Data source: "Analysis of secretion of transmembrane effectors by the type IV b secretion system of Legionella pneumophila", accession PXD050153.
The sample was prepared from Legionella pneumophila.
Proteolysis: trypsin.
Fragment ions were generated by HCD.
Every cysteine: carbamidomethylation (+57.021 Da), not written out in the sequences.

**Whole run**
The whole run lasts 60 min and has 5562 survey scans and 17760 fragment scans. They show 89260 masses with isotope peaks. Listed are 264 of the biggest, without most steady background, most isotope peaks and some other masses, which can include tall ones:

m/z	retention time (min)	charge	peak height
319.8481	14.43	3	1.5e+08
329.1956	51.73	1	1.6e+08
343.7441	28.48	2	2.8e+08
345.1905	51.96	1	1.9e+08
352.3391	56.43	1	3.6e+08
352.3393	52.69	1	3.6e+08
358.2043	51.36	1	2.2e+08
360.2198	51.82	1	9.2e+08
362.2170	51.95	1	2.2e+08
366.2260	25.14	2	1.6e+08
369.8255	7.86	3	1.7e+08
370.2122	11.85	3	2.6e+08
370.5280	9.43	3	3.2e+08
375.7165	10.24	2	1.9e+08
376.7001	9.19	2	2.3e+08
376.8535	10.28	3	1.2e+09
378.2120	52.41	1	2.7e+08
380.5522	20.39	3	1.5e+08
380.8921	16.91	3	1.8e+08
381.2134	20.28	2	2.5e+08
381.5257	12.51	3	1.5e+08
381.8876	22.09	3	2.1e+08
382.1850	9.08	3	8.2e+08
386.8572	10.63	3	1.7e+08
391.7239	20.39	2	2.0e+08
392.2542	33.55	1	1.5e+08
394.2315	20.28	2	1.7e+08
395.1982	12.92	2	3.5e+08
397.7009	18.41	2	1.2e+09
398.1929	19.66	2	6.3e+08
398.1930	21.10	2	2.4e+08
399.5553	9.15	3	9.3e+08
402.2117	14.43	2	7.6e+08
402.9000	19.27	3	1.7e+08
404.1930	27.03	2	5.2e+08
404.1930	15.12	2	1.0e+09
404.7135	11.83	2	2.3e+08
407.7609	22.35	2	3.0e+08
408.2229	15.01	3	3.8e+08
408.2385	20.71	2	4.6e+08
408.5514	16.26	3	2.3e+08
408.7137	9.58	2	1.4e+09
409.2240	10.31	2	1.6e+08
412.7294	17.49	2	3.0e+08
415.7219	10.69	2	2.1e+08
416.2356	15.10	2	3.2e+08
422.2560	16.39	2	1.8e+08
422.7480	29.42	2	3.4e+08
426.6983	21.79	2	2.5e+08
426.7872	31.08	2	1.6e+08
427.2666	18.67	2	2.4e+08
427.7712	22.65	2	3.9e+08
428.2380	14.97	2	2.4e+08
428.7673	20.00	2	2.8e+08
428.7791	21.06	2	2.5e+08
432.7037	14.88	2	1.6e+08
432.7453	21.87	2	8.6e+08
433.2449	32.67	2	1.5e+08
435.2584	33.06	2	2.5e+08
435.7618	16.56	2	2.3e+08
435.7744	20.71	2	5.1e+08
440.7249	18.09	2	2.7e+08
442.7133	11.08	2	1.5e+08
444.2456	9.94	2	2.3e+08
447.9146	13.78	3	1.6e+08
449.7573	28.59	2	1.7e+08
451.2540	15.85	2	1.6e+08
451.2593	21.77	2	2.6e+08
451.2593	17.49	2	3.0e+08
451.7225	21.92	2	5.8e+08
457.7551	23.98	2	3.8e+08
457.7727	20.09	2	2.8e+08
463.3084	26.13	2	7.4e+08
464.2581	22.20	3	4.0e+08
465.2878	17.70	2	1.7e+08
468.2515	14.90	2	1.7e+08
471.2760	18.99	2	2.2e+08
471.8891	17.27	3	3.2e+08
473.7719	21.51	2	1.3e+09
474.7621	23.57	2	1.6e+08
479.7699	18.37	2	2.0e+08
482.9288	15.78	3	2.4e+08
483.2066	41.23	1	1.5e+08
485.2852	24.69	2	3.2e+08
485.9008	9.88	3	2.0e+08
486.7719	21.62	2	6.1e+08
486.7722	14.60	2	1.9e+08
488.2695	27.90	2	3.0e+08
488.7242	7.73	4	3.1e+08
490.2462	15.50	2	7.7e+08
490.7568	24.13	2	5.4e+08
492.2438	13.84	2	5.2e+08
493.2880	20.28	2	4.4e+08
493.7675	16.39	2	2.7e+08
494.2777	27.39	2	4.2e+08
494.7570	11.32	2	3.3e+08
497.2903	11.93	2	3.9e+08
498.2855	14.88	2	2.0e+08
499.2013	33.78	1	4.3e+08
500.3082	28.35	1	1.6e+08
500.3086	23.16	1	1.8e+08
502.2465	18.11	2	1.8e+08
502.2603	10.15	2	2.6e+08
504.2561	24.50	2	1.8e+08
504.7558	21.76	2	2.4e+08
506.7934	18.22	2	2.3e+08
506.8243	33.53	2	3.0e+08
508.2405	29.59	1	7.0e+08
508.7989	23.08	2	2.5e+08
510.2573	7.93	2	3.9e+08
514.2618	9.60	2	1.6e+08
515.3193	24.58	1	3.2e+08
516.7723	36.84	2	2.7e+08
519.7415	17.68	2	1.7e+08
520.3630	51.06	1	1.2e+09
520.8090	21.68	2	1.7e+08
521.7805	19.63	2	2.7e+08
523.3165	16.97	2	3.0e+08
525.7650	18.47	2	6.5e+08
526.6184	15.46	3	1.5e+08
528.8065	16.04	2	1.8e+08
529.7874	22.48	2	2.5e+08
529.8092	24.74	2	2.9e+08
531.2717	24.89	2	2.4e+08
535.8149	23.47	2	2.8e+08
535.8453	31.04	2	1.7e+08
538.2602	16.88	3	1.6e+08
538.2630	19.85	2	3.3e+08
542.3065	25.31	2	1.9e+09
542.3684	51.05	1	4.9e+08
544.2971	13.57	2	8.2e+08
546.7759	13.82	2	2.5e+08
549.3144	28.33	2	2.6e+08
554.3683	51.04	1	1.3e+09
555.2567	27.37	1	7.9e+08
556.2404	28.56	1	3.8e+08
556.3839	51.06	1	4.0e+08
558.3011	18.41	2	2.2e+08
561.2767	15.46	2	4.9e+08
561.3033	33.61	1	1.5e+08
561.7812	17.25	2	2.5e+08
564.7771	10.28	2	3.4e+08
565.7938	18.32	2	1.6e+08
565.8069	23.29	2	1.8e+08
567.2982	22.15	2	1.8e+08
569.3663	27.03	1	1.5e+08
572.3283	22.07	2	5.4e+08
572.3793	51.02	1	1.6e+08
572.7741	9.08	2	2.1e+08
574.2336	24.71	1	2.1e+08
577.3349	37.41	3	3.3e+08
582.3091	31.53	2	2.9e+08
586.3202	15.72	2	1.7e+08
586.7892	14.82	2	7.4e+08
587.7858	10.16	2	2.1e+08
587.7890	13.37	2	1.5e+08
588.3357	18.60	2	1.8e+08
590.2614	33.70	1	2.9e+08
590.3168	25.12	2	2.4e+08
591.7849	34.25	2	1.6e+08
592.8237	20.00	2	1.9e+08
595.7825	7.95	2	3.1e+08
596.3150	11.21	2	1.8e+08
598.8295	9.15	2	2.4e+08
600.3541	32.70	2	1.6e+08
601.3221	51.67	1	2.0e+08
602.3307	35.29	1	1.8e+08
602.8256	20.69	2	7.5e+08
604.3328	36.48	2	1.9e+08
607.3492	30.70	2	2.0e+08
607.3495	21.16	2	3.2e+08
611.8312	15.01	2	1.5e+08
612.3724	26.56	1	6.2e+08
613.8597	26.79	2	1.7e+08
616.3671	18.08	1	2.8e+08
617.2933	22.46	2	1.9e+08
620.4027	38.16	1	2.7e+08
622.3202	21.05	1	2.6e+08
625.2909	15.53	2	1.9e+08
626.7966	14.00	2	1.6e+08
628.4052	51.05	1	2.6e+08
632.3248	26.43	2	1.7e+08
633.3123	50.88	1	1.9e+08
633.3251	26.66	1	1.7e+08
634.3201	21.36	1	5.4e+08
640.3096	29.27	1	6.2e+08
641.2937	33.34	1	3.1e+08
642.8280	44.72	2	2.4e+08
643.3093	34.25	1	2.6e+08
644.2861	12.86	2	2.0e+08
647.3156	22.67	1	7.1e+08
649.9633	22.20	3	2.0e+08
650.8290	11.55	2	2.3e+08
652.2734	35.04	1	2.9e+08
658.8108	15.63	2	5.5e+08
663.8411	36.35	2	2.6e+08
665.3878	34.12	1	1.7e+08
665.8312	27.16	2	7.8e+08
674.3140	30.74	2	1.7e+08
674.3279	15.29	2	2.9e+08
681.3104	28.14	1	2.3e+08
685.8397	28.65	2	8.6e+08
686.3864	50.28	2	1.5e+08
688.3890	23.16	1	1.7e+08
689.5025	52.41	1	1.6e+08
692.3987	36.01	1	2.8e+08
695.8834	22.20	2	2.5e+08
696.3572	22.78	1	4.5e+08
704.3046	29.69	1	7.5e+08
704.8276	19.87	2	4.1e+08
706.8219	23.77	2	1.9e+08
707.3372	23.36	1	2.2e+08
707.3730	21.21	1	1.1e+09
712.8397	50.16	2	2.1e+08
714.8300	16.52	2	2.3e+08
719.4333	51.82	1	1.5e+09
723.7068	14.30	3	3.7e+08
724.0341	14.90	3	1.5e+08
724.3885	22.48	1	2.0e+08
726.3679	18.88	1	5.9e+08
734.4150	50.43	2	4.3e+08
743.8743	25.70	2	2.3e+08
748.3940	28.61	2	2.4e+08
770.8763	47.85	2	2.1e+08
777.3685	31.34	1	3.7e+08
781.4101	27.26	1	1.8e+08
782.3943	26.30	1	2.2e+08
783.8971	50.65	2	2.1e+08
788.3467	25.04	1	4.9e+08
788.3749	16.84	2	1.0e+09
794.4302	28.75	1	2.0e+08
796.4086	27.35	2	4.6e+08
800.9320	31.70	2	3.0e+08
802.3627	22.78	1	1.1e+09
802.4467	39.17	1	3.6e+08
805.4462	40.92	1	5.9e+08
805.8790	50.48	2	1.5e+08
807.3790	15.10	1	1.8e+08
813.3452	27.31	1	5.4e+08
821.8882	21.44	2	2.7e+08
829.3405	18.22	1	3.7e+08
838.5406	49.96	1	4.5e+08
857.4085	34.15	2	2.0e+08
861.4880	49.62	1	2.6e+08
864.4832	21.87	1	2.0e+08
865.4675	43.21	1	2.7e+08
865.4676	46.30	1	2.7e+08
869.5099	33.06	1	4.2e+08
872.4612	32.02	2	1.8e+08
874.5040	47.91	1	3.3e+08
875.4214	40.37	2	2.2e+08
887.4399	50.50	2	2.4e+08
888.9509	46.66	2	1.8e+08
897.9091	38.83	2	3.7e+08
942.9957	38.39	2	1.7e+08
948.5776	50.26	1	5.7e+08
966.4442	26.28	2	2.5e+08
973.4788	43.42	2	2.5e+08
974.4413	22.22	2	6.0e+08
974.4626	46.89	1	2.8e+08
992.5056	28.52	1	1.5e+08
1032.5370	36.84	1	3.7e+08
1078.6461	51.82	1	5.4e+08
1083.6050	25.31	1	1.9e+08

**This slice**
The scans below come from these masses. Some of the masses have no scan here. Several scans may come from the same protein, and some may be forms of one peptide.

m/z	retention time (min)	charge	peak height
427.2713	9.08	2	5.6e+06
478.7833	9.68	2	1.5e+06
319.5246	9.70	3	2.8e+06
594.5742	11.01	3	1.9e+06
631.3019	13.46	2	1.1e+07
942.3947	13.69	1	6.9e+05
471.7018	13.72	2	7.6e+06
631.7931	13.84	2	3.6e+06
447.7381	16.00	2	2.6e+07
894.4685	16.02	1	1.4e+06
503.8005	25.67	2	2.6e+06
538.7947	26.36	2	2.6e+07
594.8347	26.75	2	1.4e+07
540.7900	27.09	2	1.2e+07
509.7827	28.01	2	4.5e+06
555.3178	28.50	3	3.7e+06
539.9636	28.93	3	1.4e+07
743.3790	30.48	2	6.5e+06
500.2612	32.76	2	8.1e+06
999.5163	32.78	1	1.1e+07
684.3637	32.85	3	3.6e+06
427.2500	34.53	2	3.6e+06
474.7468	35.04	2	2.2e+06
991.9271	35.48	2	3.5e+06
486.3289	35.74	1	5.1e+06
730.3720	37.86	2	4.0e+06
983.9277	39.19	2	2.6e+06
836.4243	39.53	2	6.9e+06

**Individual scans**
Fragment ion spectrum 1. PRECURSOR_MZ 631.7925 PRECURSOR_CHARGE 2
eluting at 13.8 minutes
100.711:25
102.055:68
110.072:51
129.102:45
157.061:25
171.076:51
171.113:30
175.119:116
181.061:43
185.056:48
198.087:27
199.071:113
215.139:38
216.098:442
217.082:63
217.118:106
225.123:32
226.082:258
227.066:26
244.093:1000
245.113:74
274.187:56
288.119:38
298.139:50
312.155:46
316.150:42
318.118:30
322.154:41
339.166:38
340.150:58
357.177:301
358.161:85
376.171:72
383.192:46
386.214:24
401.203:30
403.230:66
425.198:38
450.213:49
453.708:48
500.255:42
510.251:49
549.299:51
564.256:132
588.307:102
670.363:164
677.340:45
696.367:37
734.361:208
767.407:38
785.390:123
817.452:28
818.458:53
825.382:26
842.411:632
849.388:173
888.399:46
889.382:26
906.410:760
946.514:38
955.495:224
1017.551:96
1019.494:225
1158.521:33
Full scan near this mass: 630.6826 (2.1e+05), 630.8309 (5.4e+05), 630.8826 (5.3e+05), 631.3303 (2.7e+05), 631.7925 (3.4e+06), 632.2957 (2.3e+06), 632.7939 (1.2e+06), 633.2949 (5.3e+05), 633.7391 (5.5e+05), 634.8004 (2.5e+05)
Peak identities: {"y1": 175.119, "y2": 322.154, "y3": 450.213, "y4": 564.256, "y5": 677.340, "y6": 734.361, "y7": 849.388, "y7²⁺": 425.198, "y8": 906.410, "y8²⁺": 453.708, "y9": 1019.494, "y9²⁺": 510.251, "b2": 244.093, "b3": 357.177, "y3-CH4SO": 386.214, "y4-CH4SO": 500.255, "y6-CH4SO": 670.363, "y7-CH4SO": 785.390, "y8-CH4SO": 842.411, "y8-NH3": 889.382, "y9-CH4SO": 955.495, "b2-H2O": 226.082, "b2-NH3": 227.066, "b3-H2O": 339.166, "b3-NH3": 340.150, "a2": 216.098, "int. IG": 171.113, "Imm-E": 102.055}
Peptide call: NEIGN(deam)GLNQM(ox)R (99%)

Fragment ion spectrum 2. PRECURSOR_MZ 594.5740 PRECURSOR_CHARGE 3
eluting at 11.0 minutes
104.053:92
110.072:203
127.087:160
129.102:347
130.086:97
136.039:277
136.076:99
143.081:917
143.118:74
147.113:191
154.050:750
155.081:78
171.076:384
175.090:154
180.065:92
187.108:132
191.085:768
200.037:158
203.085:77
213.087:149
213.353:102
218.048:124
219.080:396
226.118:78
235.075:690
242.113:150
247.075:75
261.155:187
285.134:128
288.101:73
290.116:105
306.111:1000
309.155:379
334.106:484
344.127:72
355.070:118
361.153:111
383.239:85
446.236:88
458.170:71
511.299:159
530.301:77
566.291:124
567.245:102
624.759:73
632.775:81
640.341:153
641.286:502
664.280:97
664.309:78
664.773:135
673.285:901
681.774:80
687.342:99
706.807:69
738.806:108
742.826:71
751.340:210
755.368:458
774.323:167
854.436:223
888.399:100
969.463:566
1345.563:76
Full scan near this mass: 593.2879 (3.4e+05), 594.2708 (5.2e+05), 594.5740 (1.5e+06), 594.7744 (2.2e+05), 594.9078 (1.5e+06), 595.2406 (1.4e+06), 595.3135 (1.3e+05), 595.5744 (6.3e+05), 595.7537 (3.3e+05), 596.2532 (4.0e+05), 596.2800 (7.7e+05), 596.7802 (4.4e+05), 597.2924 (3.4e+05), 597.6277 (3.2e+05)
Peak identities: {"y1": 147.113, "y2": 261.155, "y4": 446.236, "y6": 664.309, "y7": 751.340, "y8": 888.399, "y10²⁺": 567.245, "y11²⁺": 624.759, "y12": 1345.563, "y12²⁺": 673.285, "y13²⁺": 738.806, "y14²⁺": 774.323, "b2": 235.075, "b3": 306.111, "y1-H2O": 129.102, "y1-NH3": 130.086, "y7-CH4SO": 687.342, "y12-CH4SO²⁺": 641.286, "y12-H2O²⁺": 664.280, "y12-NH3²⁺": 664.773, "y13-CH4SO²⁺": 706.807, "b2-CH4SO": 171.076, "b3-CH4SO": 242.113, "b3-H2O": 288.101, "int. MPD": 344.127, "int. PDMN": 458.170, "Imm-M": 104.053, "Imm-H": 110.072}
Peptide call: SM(ox)AMPDMNHSAM(ox)GQNK (99%)

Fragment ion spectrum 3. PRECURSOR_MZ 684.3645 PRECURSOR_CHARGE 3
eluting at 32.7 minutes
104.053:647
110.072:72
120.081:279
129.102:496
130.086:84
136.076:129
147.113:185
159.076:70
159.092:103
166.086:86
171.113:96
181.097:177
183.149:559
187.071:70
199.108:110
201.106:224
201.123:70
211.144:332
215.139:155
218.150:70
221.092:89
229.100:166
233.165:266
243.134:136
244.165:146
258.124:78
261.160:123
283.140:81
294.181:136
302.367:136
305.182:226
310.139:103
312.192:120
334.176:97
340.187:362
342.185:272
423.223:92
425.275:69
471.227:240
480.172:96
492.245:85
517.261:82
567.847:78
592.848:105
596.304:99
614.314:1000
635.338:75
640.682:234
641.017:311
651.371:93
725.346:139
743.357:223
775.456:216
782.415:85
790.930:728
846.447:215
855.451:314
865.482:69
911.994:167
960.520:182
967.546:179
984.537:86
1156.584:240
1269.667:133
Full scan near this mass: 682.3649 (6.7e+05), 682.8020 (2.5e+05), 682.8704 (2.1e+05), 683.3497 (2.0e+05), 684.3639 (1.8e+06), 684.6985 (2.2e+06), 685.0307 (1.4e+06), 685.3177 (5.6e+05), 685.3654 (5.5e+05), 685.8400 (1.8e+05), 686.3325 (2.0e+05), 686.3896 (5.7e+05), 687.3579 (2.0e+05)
Peak identities: {"y1": 147.113, "y2": 218.150, "y3": 305.182, "y5": 517.261, "y6": 614.314, "y7": 743.357, "y9": 984.537, "y11": 1156.584, "y12": 1269.667, "y12²⁺": 635.338, "y15²⁺": 790.930, "y16²⁺": 855.451, "y17²⁺": 911.994, "y18²⁺": 960.520, "y18³⁺": 640.682, "b2": 229.100, "b3": 342.185, "b4": 471.227, "b7": 782.415, "y1-H2O": 129.102, "y1-NH3": 130.086, "y2-NH3": 201.123, "y6-H2O": 596.304, "y7-H2O": 725.346, "y16-H2O²⁺": 846.447, "a2": 201.106, "int. SA": 159.076, "int. IG": 171.113, "int. PT-H2O": 181.097, "int. PI-CO": 183.149, "int. PT": 199.108, "int. PI": 211.144, "int. TI": 215.139, "int. IE": 243.134, "int. PTI-H2O": 294.181, "int. PPD": 310.139, "int. PTI": 312.192, "int. PIE": 340.187, "int. PTII": 425.275, "int. PIEPTI": 651.371, "Imm-M": 104.053, "y18³⁺ iso1": 641.017}
Peptide call: MPIEPTIIGDKIEPPDSAK (99%)

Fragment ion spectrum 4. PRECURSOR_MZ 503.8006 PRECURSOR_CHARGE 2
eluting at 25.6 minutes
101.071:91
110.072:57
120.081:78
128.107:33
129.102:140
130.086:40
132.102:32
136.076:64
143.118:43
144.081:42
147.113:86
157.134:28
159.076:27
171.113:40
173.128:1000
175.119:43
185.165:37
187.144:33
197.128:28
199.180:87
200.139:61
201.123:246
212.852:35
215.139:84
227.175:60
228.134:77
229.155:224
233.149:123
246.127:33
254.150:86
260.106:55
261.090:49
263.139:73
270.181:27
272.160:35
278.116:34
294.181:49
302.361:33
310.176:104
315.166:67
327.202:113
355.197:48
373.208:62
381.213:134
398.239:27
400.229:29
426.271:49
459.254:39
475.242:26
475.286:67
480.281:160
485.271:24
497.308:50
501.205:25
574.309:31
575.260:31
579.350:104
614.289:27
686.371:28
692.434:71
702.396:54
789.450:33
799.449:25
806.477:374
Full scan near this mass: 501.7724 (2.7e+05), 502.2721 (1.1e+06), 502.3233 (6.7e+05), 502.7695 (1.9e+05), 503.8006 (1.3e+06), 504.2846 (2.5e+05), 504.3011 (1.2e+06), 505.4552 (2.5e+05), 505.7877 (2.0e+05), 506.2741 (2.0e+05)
Peak identities: {"y1": 147.113, "y2": 310.176, "y3": 381.213, "y4": 480.281, "y5": 579.350, "y6": 692.434, "y7": 806.477, "b2": 201.123, "b3": 315.166, "y1-H2O": 129.102, "y1-NH3": 130.086, "y7-NH3": 789.450, "a2": 173.128, "int. VA-CO": 143.118, "int. VA": 171.113, "int. NL-CO": 200.139, "int. NL": 228.134, "int. VVA": 270.181, "int. VNL": 327.202, "int. VNLV": 426.271, "Imm-Y": 136.076}
Peptide call: TVNLVVAYK (99%)

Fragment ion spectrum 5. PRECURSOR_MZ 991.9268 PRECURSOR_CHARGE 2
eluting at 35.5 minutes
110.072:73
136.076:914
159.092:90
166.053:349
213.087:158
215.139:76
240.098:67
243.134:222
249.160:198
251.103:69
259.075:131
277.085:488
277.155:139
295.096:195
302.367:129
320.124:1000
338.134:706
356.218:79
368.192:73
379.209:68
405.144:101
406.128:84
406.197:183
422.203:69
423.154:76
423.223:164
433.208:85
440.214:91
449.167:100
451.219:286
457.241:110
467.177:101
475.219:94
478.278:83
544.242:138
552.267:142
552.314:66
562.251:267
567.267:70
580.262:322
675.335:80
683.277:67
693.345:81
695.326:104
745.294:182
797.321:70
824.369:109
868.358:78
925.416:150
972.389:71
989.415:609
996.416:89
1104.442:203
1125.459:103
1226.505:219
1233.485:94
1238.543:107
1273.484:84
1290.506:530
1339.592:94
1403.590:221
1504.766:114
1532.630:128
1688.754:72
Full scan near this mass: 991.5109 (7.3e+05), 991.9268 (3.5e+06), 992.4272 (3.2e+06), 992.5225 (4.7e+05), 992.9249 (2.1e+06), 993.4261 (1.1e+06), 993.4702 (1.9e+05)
Peak identities: {"y1": 166.053, "y2": 295.096, "y3": 423.154, "y6": 745.294, "y8": 989.415, "y9": 1104.442, "y10": 1233.485, "y11": 1290.506, "y12": 1403.590, "y13": 1532.630, "b3": 338.134, "b4": 451.219, "b5": 580.262, "b6": 693.345, "b15": 1688.754, "y2-H2O": 277.085, "y3-H2O": 405.144, "y3-NH3": 406.128, "y8-CH4SO": 925.416, "y8-NH3": 972.389, "y11-CH4SO": 1226.505, "y11-NH3": 1273.484, "y12-CH4SO": 1339.592, "b3-H2O": 320.124, "b4-H2O": 433.208, "b5-H2O": 562.251, "b6-H2O": 675.335, "a4": 423.223, "a5": 552.267, "int. DP": 213.087, "int. IE-CO": 215.139, "int. IE": 243.134, "int. YI-CO": 249.160, "int. SY": 251.103, "int. YI": 277.155, "int. IEL": 356.218, "int. YIE": 406.197, "int. PFHNA": 567.267, "int. PFHNAQ": 695.326, "Imm-H": 110.072, "Imm-Y": 136.076}
Peptide call: SSYIELGEDPFHNAQEM(ox) (99%)

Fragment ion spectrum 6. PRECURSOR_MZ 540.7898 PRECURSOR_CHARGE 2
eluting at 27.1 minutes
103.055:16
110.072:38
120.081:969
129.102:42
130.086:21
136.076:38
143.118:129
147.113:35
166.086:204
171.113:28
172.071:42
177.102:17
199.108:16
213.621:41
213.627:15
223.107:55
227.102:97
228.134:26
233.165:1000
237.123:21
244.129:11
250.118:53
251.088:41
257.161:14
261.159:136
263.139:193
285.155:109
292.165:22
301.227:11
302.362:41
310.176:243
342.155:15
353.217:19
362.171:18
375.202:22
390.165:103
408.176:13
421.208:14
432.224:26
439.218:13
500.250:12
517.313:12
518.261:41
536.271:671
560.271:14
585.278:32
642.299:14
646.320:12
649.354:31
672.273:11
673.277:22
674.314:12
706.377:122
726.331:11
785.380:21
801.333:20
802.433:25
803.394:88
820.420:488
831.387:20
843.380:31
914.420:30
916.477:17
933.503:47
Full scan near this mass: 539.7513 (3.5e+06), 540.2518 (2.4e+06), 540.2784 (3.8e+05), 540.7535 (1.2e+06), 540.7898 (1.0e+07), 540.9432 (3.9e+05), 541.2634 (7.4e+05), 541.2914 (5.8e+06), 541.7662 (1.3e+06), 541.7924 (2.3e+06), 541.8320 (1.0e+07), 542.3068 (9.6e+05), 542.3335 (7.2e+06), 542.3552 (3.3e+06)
Peak identities: {"y1": 147.113, "y2": 310.176, "y3": 439.218, "y4": 536.271, "y5": 649.354, "y6": 706.377, "y7": 820.420, "y8": 933.503, "b2": 261.159, "b3": 375.202, "b4": 432.224, "y1-H2O": 129.102, "y1-NH3": 130.086, "y2-H2O": 292.165, "y3-H2O": 421.208, "y4-H2O": 518.261, "y7-NH3": 803.394, "y8-NH3": 916.477, "a2": 233.165, "int. GL-CO": 143.118, "int. GL": 171.113, "int. NG": 172.071, "int. PE-CO": 199.108, "int. PE": 227.102, "int. IN": 228.134, "int. ING": 285.155, "int. PEY": 390.165, "Imm-F": 120.081, "Imm-Y": 136.076}
Peptide call: FINGLPEYK (99%)

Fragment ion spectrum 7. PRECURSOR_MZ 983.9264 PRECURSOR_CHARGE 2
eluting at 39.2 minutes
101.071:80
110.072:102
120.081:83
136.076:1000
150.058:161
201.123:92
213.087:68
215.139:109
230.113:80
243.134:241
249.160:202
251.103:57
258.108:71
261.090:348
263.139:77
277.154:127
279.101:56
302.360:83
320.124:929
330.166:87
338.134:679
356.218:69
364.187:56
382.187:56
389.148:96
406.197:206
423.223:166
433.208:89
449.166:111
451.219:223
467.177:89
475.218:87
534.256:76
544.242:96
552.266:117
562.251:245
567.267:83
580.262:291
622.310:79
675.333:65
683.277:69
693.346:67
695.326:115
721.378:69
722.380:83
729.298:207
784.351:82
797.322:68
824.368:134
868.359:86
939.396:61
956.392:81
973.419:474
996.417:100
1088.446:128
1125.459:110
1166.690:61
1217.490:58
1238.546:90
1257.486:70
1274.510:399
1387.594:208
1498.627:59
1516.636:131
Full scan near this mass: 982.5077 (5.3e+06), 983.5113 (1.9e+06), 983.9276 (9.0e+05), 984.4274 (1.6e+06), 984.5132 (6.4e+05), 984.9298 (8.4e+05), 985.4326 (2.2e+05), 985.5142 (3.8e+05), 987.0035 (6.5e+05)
Relative to scan 5, this peptide measures about 16.00 Da lighter. Recurring here: that scan's b3, b4, b5 and b6. Shifted by that mass: that scan's y1 to 150.058, y2 to 279.101, y6 to 729.298, y8 to 973.419, y9 to 1088.446.
Peak identities: {"y1": 150.058, "y2": 279.101, "y6": 729.298, "y8": 973.419, "y9": 1088.446, "y10": 1217.490, "y11": 1274.510, "y12": 1387.594, "y13": 1516.636, "b3": 338.134, "b4": 451.219, "b5": 580.262, "b6": 693.346, "b11": 1238.546, "y2-H2O": 261.090, "y3-H2O": 389.148, "y8-NH3": 956.392, "y11-NH3": 1257.486, "y13-H2O": 1498.627, "b3-H2O": 320.124, "b4-H2O": 433.208, "b5-H2O": 562.251, "b6-H2O": 675.333, "a4": 423.223, "a5": 552.266, "int. DP": 213.087, "int. IE-CO": 215.139, "int. QE-CO": 230.113, "int. IE": 243.134, "int. YI-CO": 249.160, "int. SY": 251.103, "int. QE": 258.108, "int. YI": 277.154, "int. IEL": 356.218, "int. SYI": 364.187, "int. PFH": 382.187, "int. YIE": 406.197, "int. PFHNA": 567.267, "int. PFHNAQ": 695.326, "Imm-Q": 101.071, "Imm-H": 110.072, "Imm-F": 120.081, "Imm-Y": 136.076}
Peptide call: SSYIELGEDPFHNAQEM (99%)

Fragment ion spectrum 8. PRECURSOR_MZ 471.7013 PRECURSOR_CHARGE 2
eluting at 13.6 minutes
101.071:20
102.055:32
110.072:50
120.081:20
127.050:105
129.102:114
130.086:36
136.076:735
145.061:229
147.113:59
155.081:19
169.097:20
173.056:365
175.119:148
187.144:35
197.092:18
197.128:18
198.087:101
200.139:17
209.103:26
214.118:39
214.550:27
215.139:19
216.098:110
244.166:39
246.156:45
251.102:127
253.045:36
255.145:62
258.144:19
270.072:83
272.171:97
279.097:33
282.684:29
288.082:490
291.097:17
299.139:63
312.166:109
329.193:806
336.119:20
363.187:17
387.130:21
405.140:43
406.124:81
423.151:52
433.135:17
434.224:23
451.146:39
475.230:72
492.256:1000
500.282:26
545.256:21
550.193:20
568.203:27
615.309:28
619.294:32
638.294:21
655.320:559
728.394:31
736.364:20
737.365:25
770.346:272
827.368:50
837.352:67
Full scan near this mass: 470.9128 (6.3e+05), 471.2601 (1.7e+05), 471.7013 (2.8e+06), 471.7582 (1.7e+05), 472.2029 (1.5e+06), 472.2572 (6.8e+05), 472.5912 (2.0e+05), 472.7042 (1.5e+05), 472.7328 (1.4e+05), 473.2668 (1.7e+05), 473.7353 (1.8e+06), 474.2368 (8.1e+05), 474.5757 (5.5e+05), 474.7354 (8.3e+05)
Peak identities: {"y1": 175.119, "y2": 272.171, "y3": 329.193, "y4": 492.256, "y5": 655.320, "y6": 770.346, "y7": 827.368, "b2": 173.056, "b3": 288.082, "b4": 451.146, "y2-NH3": 255.145, "y3-NH3": 312.166, "y4-NH3": 475.230, "y5-NH3": 638.294, "b3-H2O": 270.072, "b4-H2O": 433.135, "a2": 145.061, "a4": 423.151, "int. GP": 155.081, "int. DY-CO": 251.102, "int. DY": 279.097, "int. GDY": 336.119, "Imm-Y": 136.076}
Peptide call: DGDYYGPR (99%)

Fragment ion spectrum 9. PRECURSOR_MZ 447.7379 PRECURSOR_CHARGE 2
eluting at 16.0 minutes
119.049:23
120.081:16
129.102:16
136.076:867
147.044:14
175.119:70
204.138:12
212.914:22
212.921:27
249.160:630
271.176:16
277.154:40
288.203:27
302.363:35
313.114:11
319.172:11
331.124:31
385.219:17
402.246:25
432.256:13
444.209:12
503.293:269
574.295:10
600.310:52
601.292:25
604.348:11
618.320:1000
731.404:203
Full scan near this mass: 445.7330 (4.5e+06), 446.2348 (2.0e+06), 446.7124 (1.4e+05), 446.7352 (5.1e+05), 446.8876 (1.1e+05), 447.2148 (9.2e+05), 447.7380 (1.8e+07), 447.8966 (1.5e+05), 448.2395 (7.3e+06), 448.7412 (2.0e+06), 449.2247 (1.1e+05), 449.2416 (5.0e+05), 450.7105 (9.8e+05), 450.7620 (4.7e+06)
Peak identities: {"y1": 175.119, "y2": 288.203, "y3": 402.246, "y4": 503.293, "y5": 618.320, "y6": 731.404, "b2": 277.154, "y2-NH3": 271.176, "y3-NH3": 385.219, "y5-H2O": 600.310, "y5-NH3": 601.292, "a2": 249.160, "int. DTN-H2O": 313.114, "int. DTN": 331.124, "int. IDTN": 444.209, "Imm-Y": 136.076}
Peptide call: YIDTNIR (99%)

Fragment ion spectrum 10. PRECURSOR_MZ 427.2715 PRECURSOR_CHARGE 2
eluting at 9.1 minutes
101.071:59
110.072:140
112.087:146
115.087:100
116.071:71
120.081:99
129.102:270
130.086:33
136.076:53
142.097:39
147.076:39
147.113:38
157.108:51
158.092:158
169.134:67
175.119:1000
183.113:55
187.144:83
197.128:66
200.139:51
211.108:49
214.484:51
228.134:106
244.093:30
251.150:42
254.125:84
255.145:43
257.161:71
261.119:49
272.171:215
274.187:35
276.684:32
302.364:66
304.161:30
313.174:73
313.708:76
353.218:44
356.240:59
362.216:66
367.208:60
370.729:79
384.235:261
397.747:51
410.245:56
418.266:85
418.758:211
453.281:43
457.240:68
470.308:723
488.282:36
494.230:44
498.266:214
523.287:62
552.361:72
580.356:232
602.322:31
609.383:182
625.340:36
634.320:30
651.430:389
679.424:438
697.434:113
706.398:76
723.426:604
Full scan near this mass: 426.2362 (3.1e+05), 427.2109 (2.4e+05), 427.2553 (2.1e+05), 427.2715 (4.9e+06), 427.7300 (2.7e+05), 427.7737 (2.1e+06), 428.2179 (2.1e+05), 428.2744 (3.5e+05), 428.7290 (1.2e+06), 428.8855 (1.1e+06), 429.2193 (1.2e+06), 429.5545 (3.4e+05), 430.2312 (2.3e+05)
Peak identities: {"y1": 175.119, "y2": 274.187, "y4": 470.308, "y5²⁺": 313.708, "y6²⁺": 370.729, "b2": 228.134, "b3": 384.235, "b5": 580.356, "b6": 679.424, "y1-H2O": 157.108, "y1-NH3": 158.092, "y2-NH3": 257.161, "y4-NH3": 453.281, "y5-NH3": 609.383, "y6-NH3": 723.426, "y6-NH3²⁺": 362.216, "b2-NH3": 211.108, "b3-NH3": 367.208, "a2": 200.139, "a3": 356.240, "a5": 552.361, "a6": 651.430, "p-H2O²⁺": 418.266, "p-NH3²⁺": 418.758, "int. PV-CO": 169.134, "int. PV": 197.128, "Imm-R-NH3": 112.087}
Peptide call: INRPVVR (98%)

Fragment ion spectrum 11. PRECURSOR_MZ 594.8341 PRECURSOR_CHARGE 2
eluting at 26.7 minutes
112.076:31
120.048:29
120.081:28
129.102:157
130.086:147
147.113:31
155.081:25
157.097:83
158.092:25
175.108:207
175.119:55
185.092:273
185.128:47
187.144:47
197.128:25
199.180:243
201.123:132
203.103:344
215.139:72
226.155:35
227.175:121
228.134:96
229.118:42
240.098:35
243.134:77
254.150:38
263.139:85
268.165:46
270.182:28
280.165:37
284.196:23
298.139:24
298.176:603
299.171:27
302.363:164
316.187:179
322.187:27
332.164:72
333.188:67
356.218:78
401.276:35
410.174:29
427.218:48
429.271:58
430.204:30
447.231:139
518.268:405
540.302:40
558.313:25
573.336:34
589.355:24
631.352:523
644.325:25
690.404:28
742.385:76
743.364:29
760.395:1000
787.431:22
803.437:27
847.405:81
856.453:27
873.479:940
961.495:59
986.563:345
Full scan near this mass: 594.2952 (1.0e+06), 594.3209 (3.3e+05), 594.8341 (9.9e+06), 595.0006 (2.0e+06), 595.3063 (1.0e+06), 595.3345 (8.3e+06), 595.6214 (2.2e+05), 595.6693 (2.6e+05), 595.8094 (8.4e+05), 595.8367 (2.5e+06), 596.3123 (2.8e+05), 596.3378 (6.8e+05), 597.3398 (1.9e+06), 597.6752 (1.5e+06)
Peak identities: {"y1": 175.119, "y3": 333.188, "y4": 447.231, "y5": 518.268, "y6": 631.352, "y7": 760.395, "y8": 873.479, "y9": 986.563, "b2": 203.103, "b3": 316.187, "b4": 429.271, "b5": 558.313, "y1-NH3": 158.092, "y4-NH3": 430.204, "y7-H2O": 742.385, "y7-NH3": 743.364, "y8-NH3": 856.453, "b2-H2O": 185.092, "b3-H2O": 298.176, "b5-H2O": 540.302, "a2": 175.108, "a4": 401.276, "int. IA": 185.128, "int. TI-CO": 187.144, "int. TI-H2O": 197.128, "int. II-CO": 199.180, "int. TI": 215.139, "int. II": 227.175, "int. IE": 243.134, "int. IAN": 299.171, "int. IIE": 356.218}
Peptide call: TTIIEIANGTR (99%)

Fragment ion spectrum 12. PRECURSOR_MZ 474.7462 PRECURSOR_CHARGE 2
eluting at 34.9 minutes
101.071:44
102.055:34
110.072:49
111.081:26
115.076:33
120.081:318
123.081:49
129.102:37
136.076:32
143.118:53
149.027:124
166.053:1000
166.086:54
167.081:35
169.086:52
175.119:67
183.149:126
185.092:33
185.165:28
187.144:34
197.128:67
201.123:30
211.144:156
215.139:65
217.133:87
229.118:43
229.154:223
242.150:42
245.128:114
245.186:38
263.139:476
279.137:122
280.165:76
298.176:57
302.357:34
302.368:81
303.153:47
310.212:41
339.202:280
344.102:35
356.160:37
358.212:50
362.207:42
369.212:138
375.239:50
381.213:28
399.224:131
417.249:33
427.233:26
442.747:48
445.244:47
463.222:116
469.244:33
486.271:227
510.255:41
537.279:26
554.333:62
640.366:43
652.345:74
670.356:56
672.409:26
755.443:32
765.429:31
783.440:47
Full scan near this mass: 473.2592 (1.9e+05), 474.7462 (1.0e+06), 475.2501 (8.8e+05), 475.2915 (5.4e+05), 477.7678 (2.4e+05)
Peak identities: {"y1": 166.053, "y2": 279.137, "y4": 463.222, "b2": 245.128, "b3": 358.212, "b4": 486.271, "b6": 670.356, "b7": 783.440, "y1-CH4SO": 102.055, "y2-CH4SO": 215.139, "y4-CH4SO": 399.224, "y6-CH4SO": 640.366, "b4-NH3": 469.244, "b6-H2O": 652.345, "b7-H2O": 765.429, "a2": 217.133, "a7": 755.443, "p-CH4SO²⁺": 442.747, "int. PSL-H2O": 280.165, "int. PSL": 298.176, "int. PLQ": 339.202, "Imm-Q": 101.071, "Imm-F": 120.081}
Peptide call: FPLQPSLM(ox) (98%)

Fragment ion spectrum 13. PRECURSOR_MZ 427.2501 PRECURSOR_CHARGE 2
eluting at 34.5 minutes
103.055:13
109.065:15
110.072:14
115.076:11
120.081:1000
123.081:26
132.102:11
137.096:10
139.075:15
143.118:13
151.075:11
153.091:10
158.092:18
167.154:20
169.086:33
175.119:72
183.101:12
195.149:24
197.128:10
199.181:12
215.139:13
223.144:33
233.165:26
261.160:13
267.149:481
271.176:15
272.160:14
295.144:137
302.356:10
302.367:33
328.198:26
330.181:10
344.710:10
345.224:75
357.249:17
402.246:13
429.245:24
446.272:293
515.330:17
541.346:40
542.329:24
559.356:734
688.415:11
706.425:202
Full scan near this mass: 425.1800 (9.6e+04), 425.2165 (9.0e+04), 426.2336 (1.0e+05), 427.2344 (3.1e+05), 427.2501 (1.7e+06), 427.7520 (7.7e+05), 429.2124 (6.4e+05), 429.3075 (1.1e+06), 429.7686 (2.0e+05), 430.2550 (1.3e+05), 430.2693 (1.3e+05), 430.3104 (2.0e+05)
Peak identities: {"y1": 175.119, "y3": 345.224, "y4": 446.272, "y5": 559.356, "y6": 706.425, "b2": 295.144, "y1-NH3": 158.092, "y2-NH3": 271.176, "y3-NH3": 328.198, "y4-NH3": 429.245, "y5-H2O": 541.346, "y5-NH3": 542.329, "y6-H2O": 688.415, "y6-H2O²⁺": 344.710, "a2": 267.149, "int. LT-H2O": 197.128, "int. LT": 215.139, "int. FL-CO": 233.165, "int. FL": 261.160, "int. LTG": 272.160, "Imm-F": 120.081}
Peptide call: FFLTGIR (99%)

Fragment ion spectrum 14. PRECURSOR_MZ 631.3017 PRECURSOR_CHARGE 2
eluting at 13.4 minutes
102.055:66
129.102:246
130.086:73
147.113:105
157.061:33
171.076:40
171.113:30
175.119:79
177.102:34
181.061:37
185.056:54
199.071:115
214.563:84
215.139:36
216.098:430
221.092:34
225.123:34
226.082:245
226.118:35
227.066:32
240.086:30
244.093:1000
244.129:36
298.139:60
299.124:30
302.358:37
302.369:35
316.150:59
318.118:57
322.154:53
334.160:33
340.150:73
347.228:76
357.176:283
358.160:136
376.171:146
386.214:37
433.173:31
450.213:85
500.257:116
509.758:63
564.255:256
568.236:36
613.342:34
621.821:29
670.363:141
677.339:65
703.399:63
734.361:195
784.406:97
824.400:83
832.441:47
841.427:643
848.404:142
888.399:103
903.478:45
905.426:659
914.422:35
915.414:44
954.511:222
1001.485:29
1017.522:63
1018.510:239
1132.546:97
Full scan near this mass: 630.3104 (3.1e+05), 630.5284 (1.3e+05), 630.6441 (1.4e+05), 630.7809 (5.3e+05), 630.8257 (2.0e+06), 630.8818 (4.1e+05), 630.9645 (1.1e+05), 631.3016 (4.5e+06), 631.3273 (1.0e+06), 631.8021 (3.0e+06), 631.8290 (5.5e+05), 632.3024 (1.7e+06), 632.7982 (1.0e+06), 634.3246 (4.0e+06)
Against scan 1, the neutral mass is about 0.98 Da lighter. The peaks in common include scan 1's b2, b3, y1, y2, y3, y4, y5 and y6. Shifted by that mass, divided by the ion's charge: that scan's y7 to 848.404, y8 to 905.426, y9 to 1018.510, y9²⁺ to 509.758.
Peak identities: {"y1": 175.119, "y2": 322.154, "y3": 450.213, "y4": 564.255, "y5": 677.339, "y6": 734.361, "y7": 848.404, "y8": 905.426, "y9": 1018.510, "y9²⁺": 509.758, "b2": 244.093, "b3": 357.176, "y3-CH4SO": 386.214, "y4-CH4SO": 500.257, "y5-CH4SO": 613.342, "y6-CH4SO": 670.363, "y7-CH4SO": 784.406, "y8-CH4SO": 841.427, "y8-NH3": 888.399, "y9-CH4SO": 954.511, "y9-NH3": 1001.485, "b2-H2O": 226.082, "b2-NH3": 227.066, "b3-NH3": 340.150, "b6-NH3": 568.236, "a2": 216.098, "int. IG": 171.113, "Imm-E": 102.055}
Peptide call: NEIGNGLNQM(ox)R (99%)
Probable co-eluting peptide: KDNAELQDSLK [z=2] - y1 147.113, b2 244.129, y3 347.228, y6 703.399, y7 832.441, y8 903.478, b8 914.422, y9 1017.522, y10 1132.546

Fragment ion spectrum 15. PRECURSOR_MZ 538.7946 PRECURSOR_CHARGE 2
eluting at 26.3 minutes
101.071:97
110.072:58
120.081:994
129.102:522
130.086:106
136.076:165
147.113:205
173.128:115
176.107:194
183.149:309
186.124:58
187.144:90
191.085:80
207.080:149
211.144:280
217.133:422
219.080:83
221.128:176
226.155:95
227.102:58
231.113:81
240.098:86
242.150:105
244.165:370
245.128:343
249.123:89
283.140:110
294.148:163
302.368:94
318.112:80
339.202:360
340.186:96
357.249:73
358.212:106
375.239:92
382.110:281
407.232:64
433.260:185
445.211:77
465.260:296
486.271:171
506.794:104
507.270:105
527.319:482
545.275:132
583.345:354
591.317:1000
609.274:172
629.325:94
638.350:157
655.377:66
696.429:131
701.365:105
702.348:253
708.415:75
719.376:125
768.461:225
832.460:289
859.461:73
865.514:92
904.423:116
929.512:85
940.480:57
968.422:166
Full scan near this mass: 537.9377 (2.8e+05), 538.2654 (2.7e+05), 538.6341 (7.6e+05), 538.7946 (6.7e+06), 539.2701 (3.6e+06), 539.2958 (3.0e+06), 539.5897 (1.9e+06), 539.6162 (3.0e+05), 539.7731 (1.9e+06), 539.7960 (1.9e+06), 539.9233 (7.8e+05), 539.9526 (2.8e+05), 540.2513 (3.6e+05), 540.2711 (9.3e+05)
Against scan 12, this peptide measures about 128.10 Da heavier. The peaks in common include scan 12's b2, b3 and b4. Shifted by that mass: scan 12's y1 to 294.148 (y2 here), y2 to 407.232 (y3 here), y4 to 591.317 (y5 here).
Peak identities: {"y1": 147.113, "y2": 294.148, "y3": 407.232, "y5": 591.317, "y6": 719.376, "y7": 832.460, "y8": 929.512, "y8²⁺": 465.260, "b2": 245.128, "b3": 358.212, "b4": 486.271, "y1-H2O": 129.102, "y1-NH3": 130.086, "y5-CH4SO": 527.319, "y6-CH4SO": 655.377, "y6-H2O": 701.365, "y6-NH3": 702.348, "y7-CH4SO": 768.461, "y8-CH4SO": 865.514, "y8-CH4SO²⁺": 433.260, "a2": 217.133, "p-CH4SO²⁺": 506.794, "int. PLQ": 339.202, "int. PSLM(ox)": 445.211, "Imm-Q": 101.071, "Imm-F": 120.081}
Peptide call: FPLQPSLM(ox)K (99%)

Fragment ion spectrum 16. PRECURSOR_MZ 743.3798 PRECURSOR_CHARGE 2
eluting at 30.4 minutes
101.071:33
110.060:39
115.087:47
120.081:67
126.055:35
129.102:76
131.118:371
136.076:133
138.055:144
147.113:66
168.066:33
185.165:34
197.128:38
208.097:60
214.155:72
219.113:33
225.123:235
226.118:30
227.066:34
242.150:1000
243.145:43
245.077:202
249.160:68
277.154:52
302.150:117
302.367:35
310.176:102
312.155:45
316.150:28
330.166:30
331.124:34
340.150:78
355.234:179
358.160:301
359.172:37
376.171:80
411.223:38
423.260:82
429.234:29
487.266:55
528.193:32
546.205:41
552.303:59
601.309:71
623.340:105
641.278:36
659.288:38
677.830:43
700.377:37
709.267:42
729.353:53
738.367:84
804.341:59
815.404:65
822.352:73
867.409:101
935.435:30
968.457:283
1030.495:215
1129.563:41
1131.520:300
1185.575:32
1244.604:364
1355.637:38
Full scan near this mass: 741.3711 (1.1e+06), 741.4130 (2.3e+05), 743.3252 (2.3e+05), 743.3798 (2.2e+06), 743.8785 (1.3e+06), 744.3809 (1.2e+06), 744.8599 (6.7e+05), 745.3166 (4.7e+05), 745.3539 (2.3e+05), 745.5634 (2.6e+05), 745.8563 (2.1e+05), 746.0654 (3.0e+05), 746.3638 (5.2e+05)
Peak identities: {"y1": 147.113, "y2": 310.176, "y3": 423.260, "y4": 552.303, "y5": 623.340, "y6": 738.367, "y7": 867.409, "y8": 968.457, "y9": 1131.520, "y10": 1244.604, "b2": 242.150, "b3": 355.234, "y1-H2O": 129.102, "y11-NH3": 1355.637, "y11-H2O²⁺": 677.830, "b2-NH3": 225.123, "a2": 214.155, "int. ED-H2O": 227.066, "int. ED": 245.077, "int. LY-CO": 249.160, "int. LY": 277.154, "Imm-Q": 101.071, "Imm-Y": 136.076}
Peptide call: LQLYTEDAEIYK (99%)

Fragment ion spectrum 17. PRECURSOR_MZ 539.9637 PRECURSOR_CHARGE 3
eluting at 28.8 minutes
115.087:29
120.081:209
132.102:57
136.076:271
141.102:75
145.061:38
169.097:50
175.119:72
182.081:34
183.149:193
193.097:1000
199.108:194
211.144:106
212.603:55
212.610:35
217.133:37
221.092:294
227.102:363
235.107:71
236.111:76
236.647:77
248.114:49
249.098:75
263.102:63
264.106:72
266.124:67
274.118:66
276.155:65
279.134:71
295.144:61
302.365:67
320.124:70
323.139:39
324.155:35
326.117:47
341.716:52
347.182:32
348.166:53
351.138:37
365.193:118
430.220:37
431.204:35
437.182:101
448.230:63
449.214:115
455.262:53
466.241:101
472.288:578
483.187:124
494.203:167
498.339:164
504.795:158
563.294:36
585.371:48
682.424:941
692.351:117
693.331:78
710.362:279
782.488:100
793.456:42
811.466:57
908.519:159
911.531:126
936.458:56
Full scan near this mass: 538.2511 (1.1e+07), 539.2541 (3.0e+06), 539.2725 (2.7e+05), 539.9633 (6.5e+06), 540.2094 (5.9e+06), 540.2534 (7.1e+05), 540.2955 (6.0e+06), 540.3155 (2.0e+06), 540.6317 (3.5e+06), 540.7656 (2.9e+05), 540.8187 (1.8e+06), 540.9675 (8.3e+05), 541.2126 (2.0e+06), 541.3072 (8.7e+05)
Peak identities: {"y1": 175.119, "y4": 472.288, "y4²⁺": 236.647, "y5": 585.371, "y6": 682.424, "y6²⁺": 341.716, "y7": 811.466, "y8": 908.519, "b2": 266.124, "b3": 365.193, "b4": 466.241, "b5": 563.294, "b6": 710.362, "b8": 936.458, "y4-NH3": 455.262, "y7-H2O": 793.456, "b2-H2O": 248.114, "b2-NH3": 249.098, "b3-H2O": 347.182, "b3-NH3": 348.166, "b4-H2O": 448.230, "b4-NH3": 449.214, "b6-H2O": 692.351, "b6-NH3": 693.331, "int. PL-CO": 183.149, "int. TP": 199.108, "int. PL": 211.144, "int. PE": 227.102, "int. PEP": 324.155, "Imm-F": 120.081}
Peptide call: QHVTPFPEPLPVTR (99%)

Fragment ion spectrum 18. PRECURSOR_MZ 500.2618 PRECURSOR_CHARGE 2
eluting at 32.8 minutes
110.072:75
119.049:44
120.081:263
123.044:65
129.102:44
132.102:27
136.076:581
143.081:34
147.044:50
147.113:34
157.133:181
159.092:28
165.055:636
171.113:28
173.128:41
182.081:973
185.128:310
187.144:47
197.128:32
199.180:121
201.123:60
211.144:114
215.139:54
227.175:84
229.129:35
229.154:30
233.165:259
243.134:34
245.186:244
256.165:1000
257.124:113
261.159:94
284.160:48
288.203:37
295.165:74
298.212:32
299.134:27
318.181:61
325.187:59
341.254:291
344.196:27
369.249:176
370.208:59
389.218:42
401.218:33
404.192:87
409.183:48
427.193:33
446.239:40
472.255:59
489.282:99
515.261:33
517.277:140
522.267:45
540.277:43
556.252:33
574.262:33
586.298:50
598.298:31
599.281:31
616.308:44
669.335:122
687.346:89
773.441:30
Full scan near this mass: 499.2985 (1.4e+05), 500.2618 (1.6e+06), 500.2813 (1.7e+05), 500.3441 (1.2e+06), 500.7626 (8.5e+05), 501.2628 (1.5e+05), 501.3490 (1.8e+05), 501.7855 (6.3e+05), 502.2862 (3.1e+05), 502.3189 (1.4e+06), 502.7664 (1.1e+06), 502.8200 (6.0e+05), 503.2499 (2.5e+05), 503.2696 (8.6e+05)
Peak identities: {"y1": 182.081, "y2": 295.165, "b2": 261.159, "b3": 318.181, "b4": 389.218, "b5": 446.239, "b6": 517.277, "b7-H2O": 586.298, "b8-H2O": 687.346, "a2": 233.165, "a6": 489.282, "int. GAGA": 257.124, "Imm-F": 120.081, "Imm-Y": 136.076}
Peptide call: FIGAGASTIY (99%)

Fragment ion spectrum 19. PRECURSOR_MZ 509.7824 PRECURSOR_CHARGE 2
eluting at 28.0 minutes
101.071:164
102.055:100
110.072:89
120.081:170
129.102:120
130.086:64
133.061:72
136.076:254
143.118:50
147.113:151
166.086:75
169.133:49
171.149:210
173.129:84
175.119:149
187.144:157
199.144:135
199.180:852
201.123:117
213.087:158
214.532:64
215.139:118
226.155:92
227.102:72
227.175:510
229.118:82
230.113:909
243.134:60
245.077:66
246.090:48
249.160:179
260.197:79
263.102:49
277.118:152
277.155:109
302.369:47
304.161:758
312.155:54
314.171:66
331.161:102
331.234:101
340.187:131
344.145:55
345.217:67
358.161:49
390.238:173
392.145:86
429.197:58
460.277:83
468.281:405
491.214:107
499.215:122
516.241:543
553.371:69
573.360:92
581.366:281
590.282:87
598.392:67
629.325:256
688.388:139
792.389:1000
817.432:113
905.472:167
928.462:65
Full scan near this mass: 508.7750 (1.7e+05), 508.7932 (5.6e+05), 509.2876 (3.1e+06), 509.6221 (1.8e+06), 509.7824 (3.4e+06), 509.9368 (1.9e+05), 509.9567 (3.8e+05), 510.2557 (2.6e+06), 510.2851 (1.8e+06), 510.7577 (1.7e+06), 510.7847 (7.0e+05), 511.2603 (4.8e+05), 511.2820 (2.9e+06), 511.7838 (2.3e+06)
Peak identities: {"y1": 175.119, "y2": 304.161, "y4": 516.241, "y5": 629.325, "y6": 792.389, "y7": 905.472, "b2": 227.175, "b3": 390.238, "y4-NH3": 499.215, "a2": 199.180, "int. PD": 213.087, "int. DE": 245.077, "int. LY-CO": 249.160, "int. LY": 277.155, "Imm-E": 102.055, "Imm-Y": 136.076}
Peptide call: ILYLPDER (99%)

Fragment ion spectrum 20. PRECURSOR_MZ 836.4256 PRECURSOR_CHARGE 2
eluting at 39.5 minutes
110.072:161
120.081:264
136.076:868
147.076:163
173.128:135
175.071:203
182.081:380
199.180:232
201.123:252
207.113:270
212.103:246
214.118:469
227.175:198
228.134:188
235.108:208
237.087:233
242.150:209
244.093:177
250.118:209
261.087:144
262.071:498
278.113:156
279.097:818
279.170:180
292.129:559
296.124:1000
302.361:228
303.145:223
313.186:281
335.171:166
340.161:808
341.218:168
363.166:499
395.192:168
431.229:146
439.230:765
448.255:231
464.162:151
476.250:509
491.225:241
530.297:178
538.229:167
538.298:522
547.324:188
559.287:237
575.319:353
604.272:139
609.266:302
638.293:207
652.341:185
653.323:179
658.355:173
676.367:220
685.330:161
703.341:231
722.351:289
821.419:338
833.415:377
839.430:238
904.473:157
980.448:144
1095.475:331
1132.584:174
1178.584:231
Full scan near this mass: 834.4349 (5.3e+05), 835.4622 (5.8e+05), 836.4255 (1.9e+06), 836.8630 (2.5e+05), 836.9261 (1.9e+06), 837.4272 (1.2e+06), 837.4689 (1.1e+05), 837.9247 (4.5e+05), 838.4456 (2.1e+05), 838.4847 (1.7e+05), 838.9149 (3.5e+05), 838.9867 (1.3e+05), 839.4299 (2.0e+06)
Peak identities: {"y1": 182.081, "y2": 296.124, "y3": 395.192, "y7": 833.415, "b2": 235.108, "b3": 292.129, "b4": 363.166, "b5": 476.250, "b6": 575.319, "b7": 676.367, "b8": 839.430, "b11": 1178.584, "y2-H2O": 278.113, "y2-NH3": 279.097, "b7-H2O": 658.355, "b8-H2O": 821.419, "a2": 207.113, "a4": 335.171, "a5": 448.255, "a6": 547.324, "int. GAL": 242.150, "int. VVN": 313.186, "int. PNQ": 340.161, "int. GALV": 341.218, "int. PNQV": 439.230, "int. PNQVV": 538.298, "int. PNQVVN": 652.341, "Imm-Y": 136.076}
Peptide call: AYGALVTYPNQVVNY (99%)

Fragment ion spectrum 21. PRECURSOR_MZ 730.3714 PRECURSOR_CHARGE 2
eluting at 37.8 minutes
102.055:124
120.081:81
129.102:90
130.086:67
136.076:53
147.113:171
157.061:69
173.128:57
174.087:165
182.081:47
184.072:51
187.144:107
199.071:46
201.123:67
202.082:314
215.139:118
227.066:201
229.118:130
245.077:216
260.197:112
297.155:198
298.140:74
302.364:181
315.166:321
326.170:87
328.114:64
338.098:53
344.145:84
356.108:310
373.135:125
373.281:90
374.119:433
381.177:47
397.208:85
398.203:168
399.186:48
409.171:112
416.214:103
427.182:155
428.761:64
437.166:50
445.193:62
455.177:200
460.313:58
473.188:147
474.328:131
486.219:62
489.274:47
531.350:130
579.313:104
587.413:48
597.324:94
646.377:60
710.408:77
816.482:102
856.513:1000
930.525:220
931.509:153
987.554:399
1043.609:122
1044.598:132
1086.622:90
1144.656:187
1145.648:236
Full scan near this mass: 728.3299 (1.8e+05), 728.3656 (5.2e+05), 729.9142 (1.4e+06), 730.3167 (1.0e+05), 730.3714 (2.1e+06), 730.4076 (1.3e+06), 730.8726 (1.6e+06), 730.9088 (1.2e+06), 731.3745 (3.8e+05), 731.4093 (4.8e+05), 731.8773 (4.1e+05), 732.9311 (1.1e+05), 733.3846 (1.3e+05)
Peak identities: {"y1": 147.113, "y2": 260.197, "y3": 373.281, "y4": 460.313, "y5": 531.350, "y6": 646.377, "y8": 856.513, "y8²⁺": 428.761, "y9": 987.554, "y10": 1086.622, "b2": 245.077, "b3": 374.119, "b4": 473.188, "y1-H2O": 129.102, "y1-NH3": 130.086, "b2-H2O": 227.066, "b3-H2O": 356.108, "b4-H2O": 455.177, "a1": 102.055, "a4": 445.193, "int. SL-CO": 173.128, "int. SL": 201.123, "int. EV": 229.118, "int. PLD": 326.170, "int. DEV": 344.145, "int. PLDA": 397.208, "int. PLDASL": 597.324}
Peptide call: EDEVMPLDASLIK (99%)

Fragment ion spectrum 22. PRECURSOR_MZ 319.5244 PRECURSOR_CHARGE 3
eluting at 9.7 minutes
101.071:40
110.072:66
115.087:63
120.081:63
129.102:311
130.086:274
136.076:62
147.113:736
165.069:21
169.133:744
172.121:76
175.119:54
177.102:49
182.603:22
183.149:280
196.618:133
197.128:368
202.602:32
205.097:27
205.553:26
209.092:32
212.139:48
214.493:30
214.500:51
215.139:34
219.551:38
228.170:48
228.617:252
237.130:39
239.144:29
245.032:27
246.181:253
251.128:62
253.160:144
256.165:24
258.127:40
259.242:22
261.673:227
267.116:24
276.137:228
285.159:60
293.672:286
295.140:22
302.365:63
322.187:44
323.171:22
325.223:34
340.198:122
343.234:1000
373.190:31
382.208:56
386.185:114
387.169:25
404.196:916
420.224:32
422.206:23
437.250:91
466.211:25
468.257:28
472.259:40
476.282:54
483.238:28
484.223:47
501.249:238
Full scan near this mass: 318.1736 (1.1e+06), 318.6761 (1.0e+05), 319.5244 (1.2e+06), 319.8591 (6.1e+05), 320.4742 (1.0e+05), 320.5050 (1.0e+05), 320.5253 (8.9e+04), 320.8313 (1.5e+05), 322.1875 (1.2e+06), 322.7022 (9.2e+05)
Peak identities: {"y1": 147.113, "y2": 246.181, "y3": 343.234, "y3²⁺": 172.121, "b2": 276.137, "b3": 404.196, "b3²⁺": 202.602, "b4": 501.249, "b4²⁺": 251.128, "y1-H2O": 129.102, "y1-NH3": 130.086, "y2-H2O": 228.170, "y3-H2O": 325.223, "b2-CH4SO": 212.139, "b2-H2O": 258.127, "b3-CH4SO": 340.198, "b3-H2O": 386.185, "b3-NH3": 387.169, "b4-CH4SO": 437.250, "b4-H2O": 483.238, "b4-NH3": 484.223, "int. PV-CO": 169.133, "int. PV": 197.128, "Imm-Q": 101.071}
Peptide call: M(ox)KQPIPVK (99%)

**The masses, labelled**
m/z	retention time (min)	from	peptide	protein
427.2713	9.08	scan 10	INRPVVR	copA2
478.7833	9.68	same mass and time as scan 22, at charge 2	M(ox)KQPIPVK	copA2
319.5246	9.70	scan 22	M(ox)KQPIPVK	copA2
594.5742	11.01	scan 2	SM(ox)AMPDMNHSAM(ox)GQNK	copA2
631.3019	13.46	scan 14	NEIGNGLNQM(ox)R	copA2
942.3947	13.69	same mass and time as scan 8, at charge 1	DGDYYGPR	copA2
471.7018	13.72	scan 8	DGDYYGPR	copA2
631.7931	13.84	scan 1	NEIGN(deam)GLNQM(ox)R	copA2
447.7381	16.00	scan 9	YIDTNIR	copA2
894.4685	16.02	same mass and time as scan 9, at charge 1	YIDTNIR	copA2
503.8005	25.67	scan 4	TVNLVVAYK	copA2
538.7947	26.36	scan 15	FPLQPSLM(ox)K	copA2
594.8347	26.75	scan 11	TTIIEIANGTR	copA2
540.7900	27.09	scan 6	FINGLPEYK	copA2
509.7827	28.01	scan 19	ILYLPDER	Peptide deformylase (A0A128NM93)
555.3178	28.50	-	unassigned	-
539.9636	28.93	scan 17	QHVTPFPEPLPVTR	copA2
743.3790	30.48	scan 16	LQLYTEDAEIYK	copA2
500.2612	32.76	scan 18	FIGAGASTIY	copA2
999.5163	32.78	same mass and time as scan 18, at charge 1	FIGAGASTIY	copA2
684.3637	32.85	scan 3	MPIEPTIIGDKIEPPDSAK	copA2
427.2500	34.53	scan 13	FFLTGIR	copA2
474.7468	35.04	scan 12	FPLQPSLM(ox)	copA2
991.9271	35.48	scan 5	SSYIELGEDPFHNAQEM(ox)	copA2
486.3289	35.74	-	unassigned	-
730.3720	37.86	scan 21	EDEVMPLDASLIK	copA2
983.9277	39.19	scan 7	SSYIELGEDPFHNAQEM	copA2
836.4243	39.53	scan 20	AYGALVTYPNQVVNY	copA2

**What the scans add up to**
- Scans 1, 2, 3, 4, 5, 6, 7, 8, 9, 10, 11, 12, 13, 14, 15, 16, 17, 18, 20, 21 and 22: 19 peptides of Putative copper efflux ATPase (copA2, Q8RNQ3). These scans cover residues 94-101, 115-123, 264-280, 346-355, 415-443, 600-615, 649-667, 709-717, 807-817, 829-848, 860-876, 889-900, 950-956, 981-987 and 998-1008 of its 1060 residues.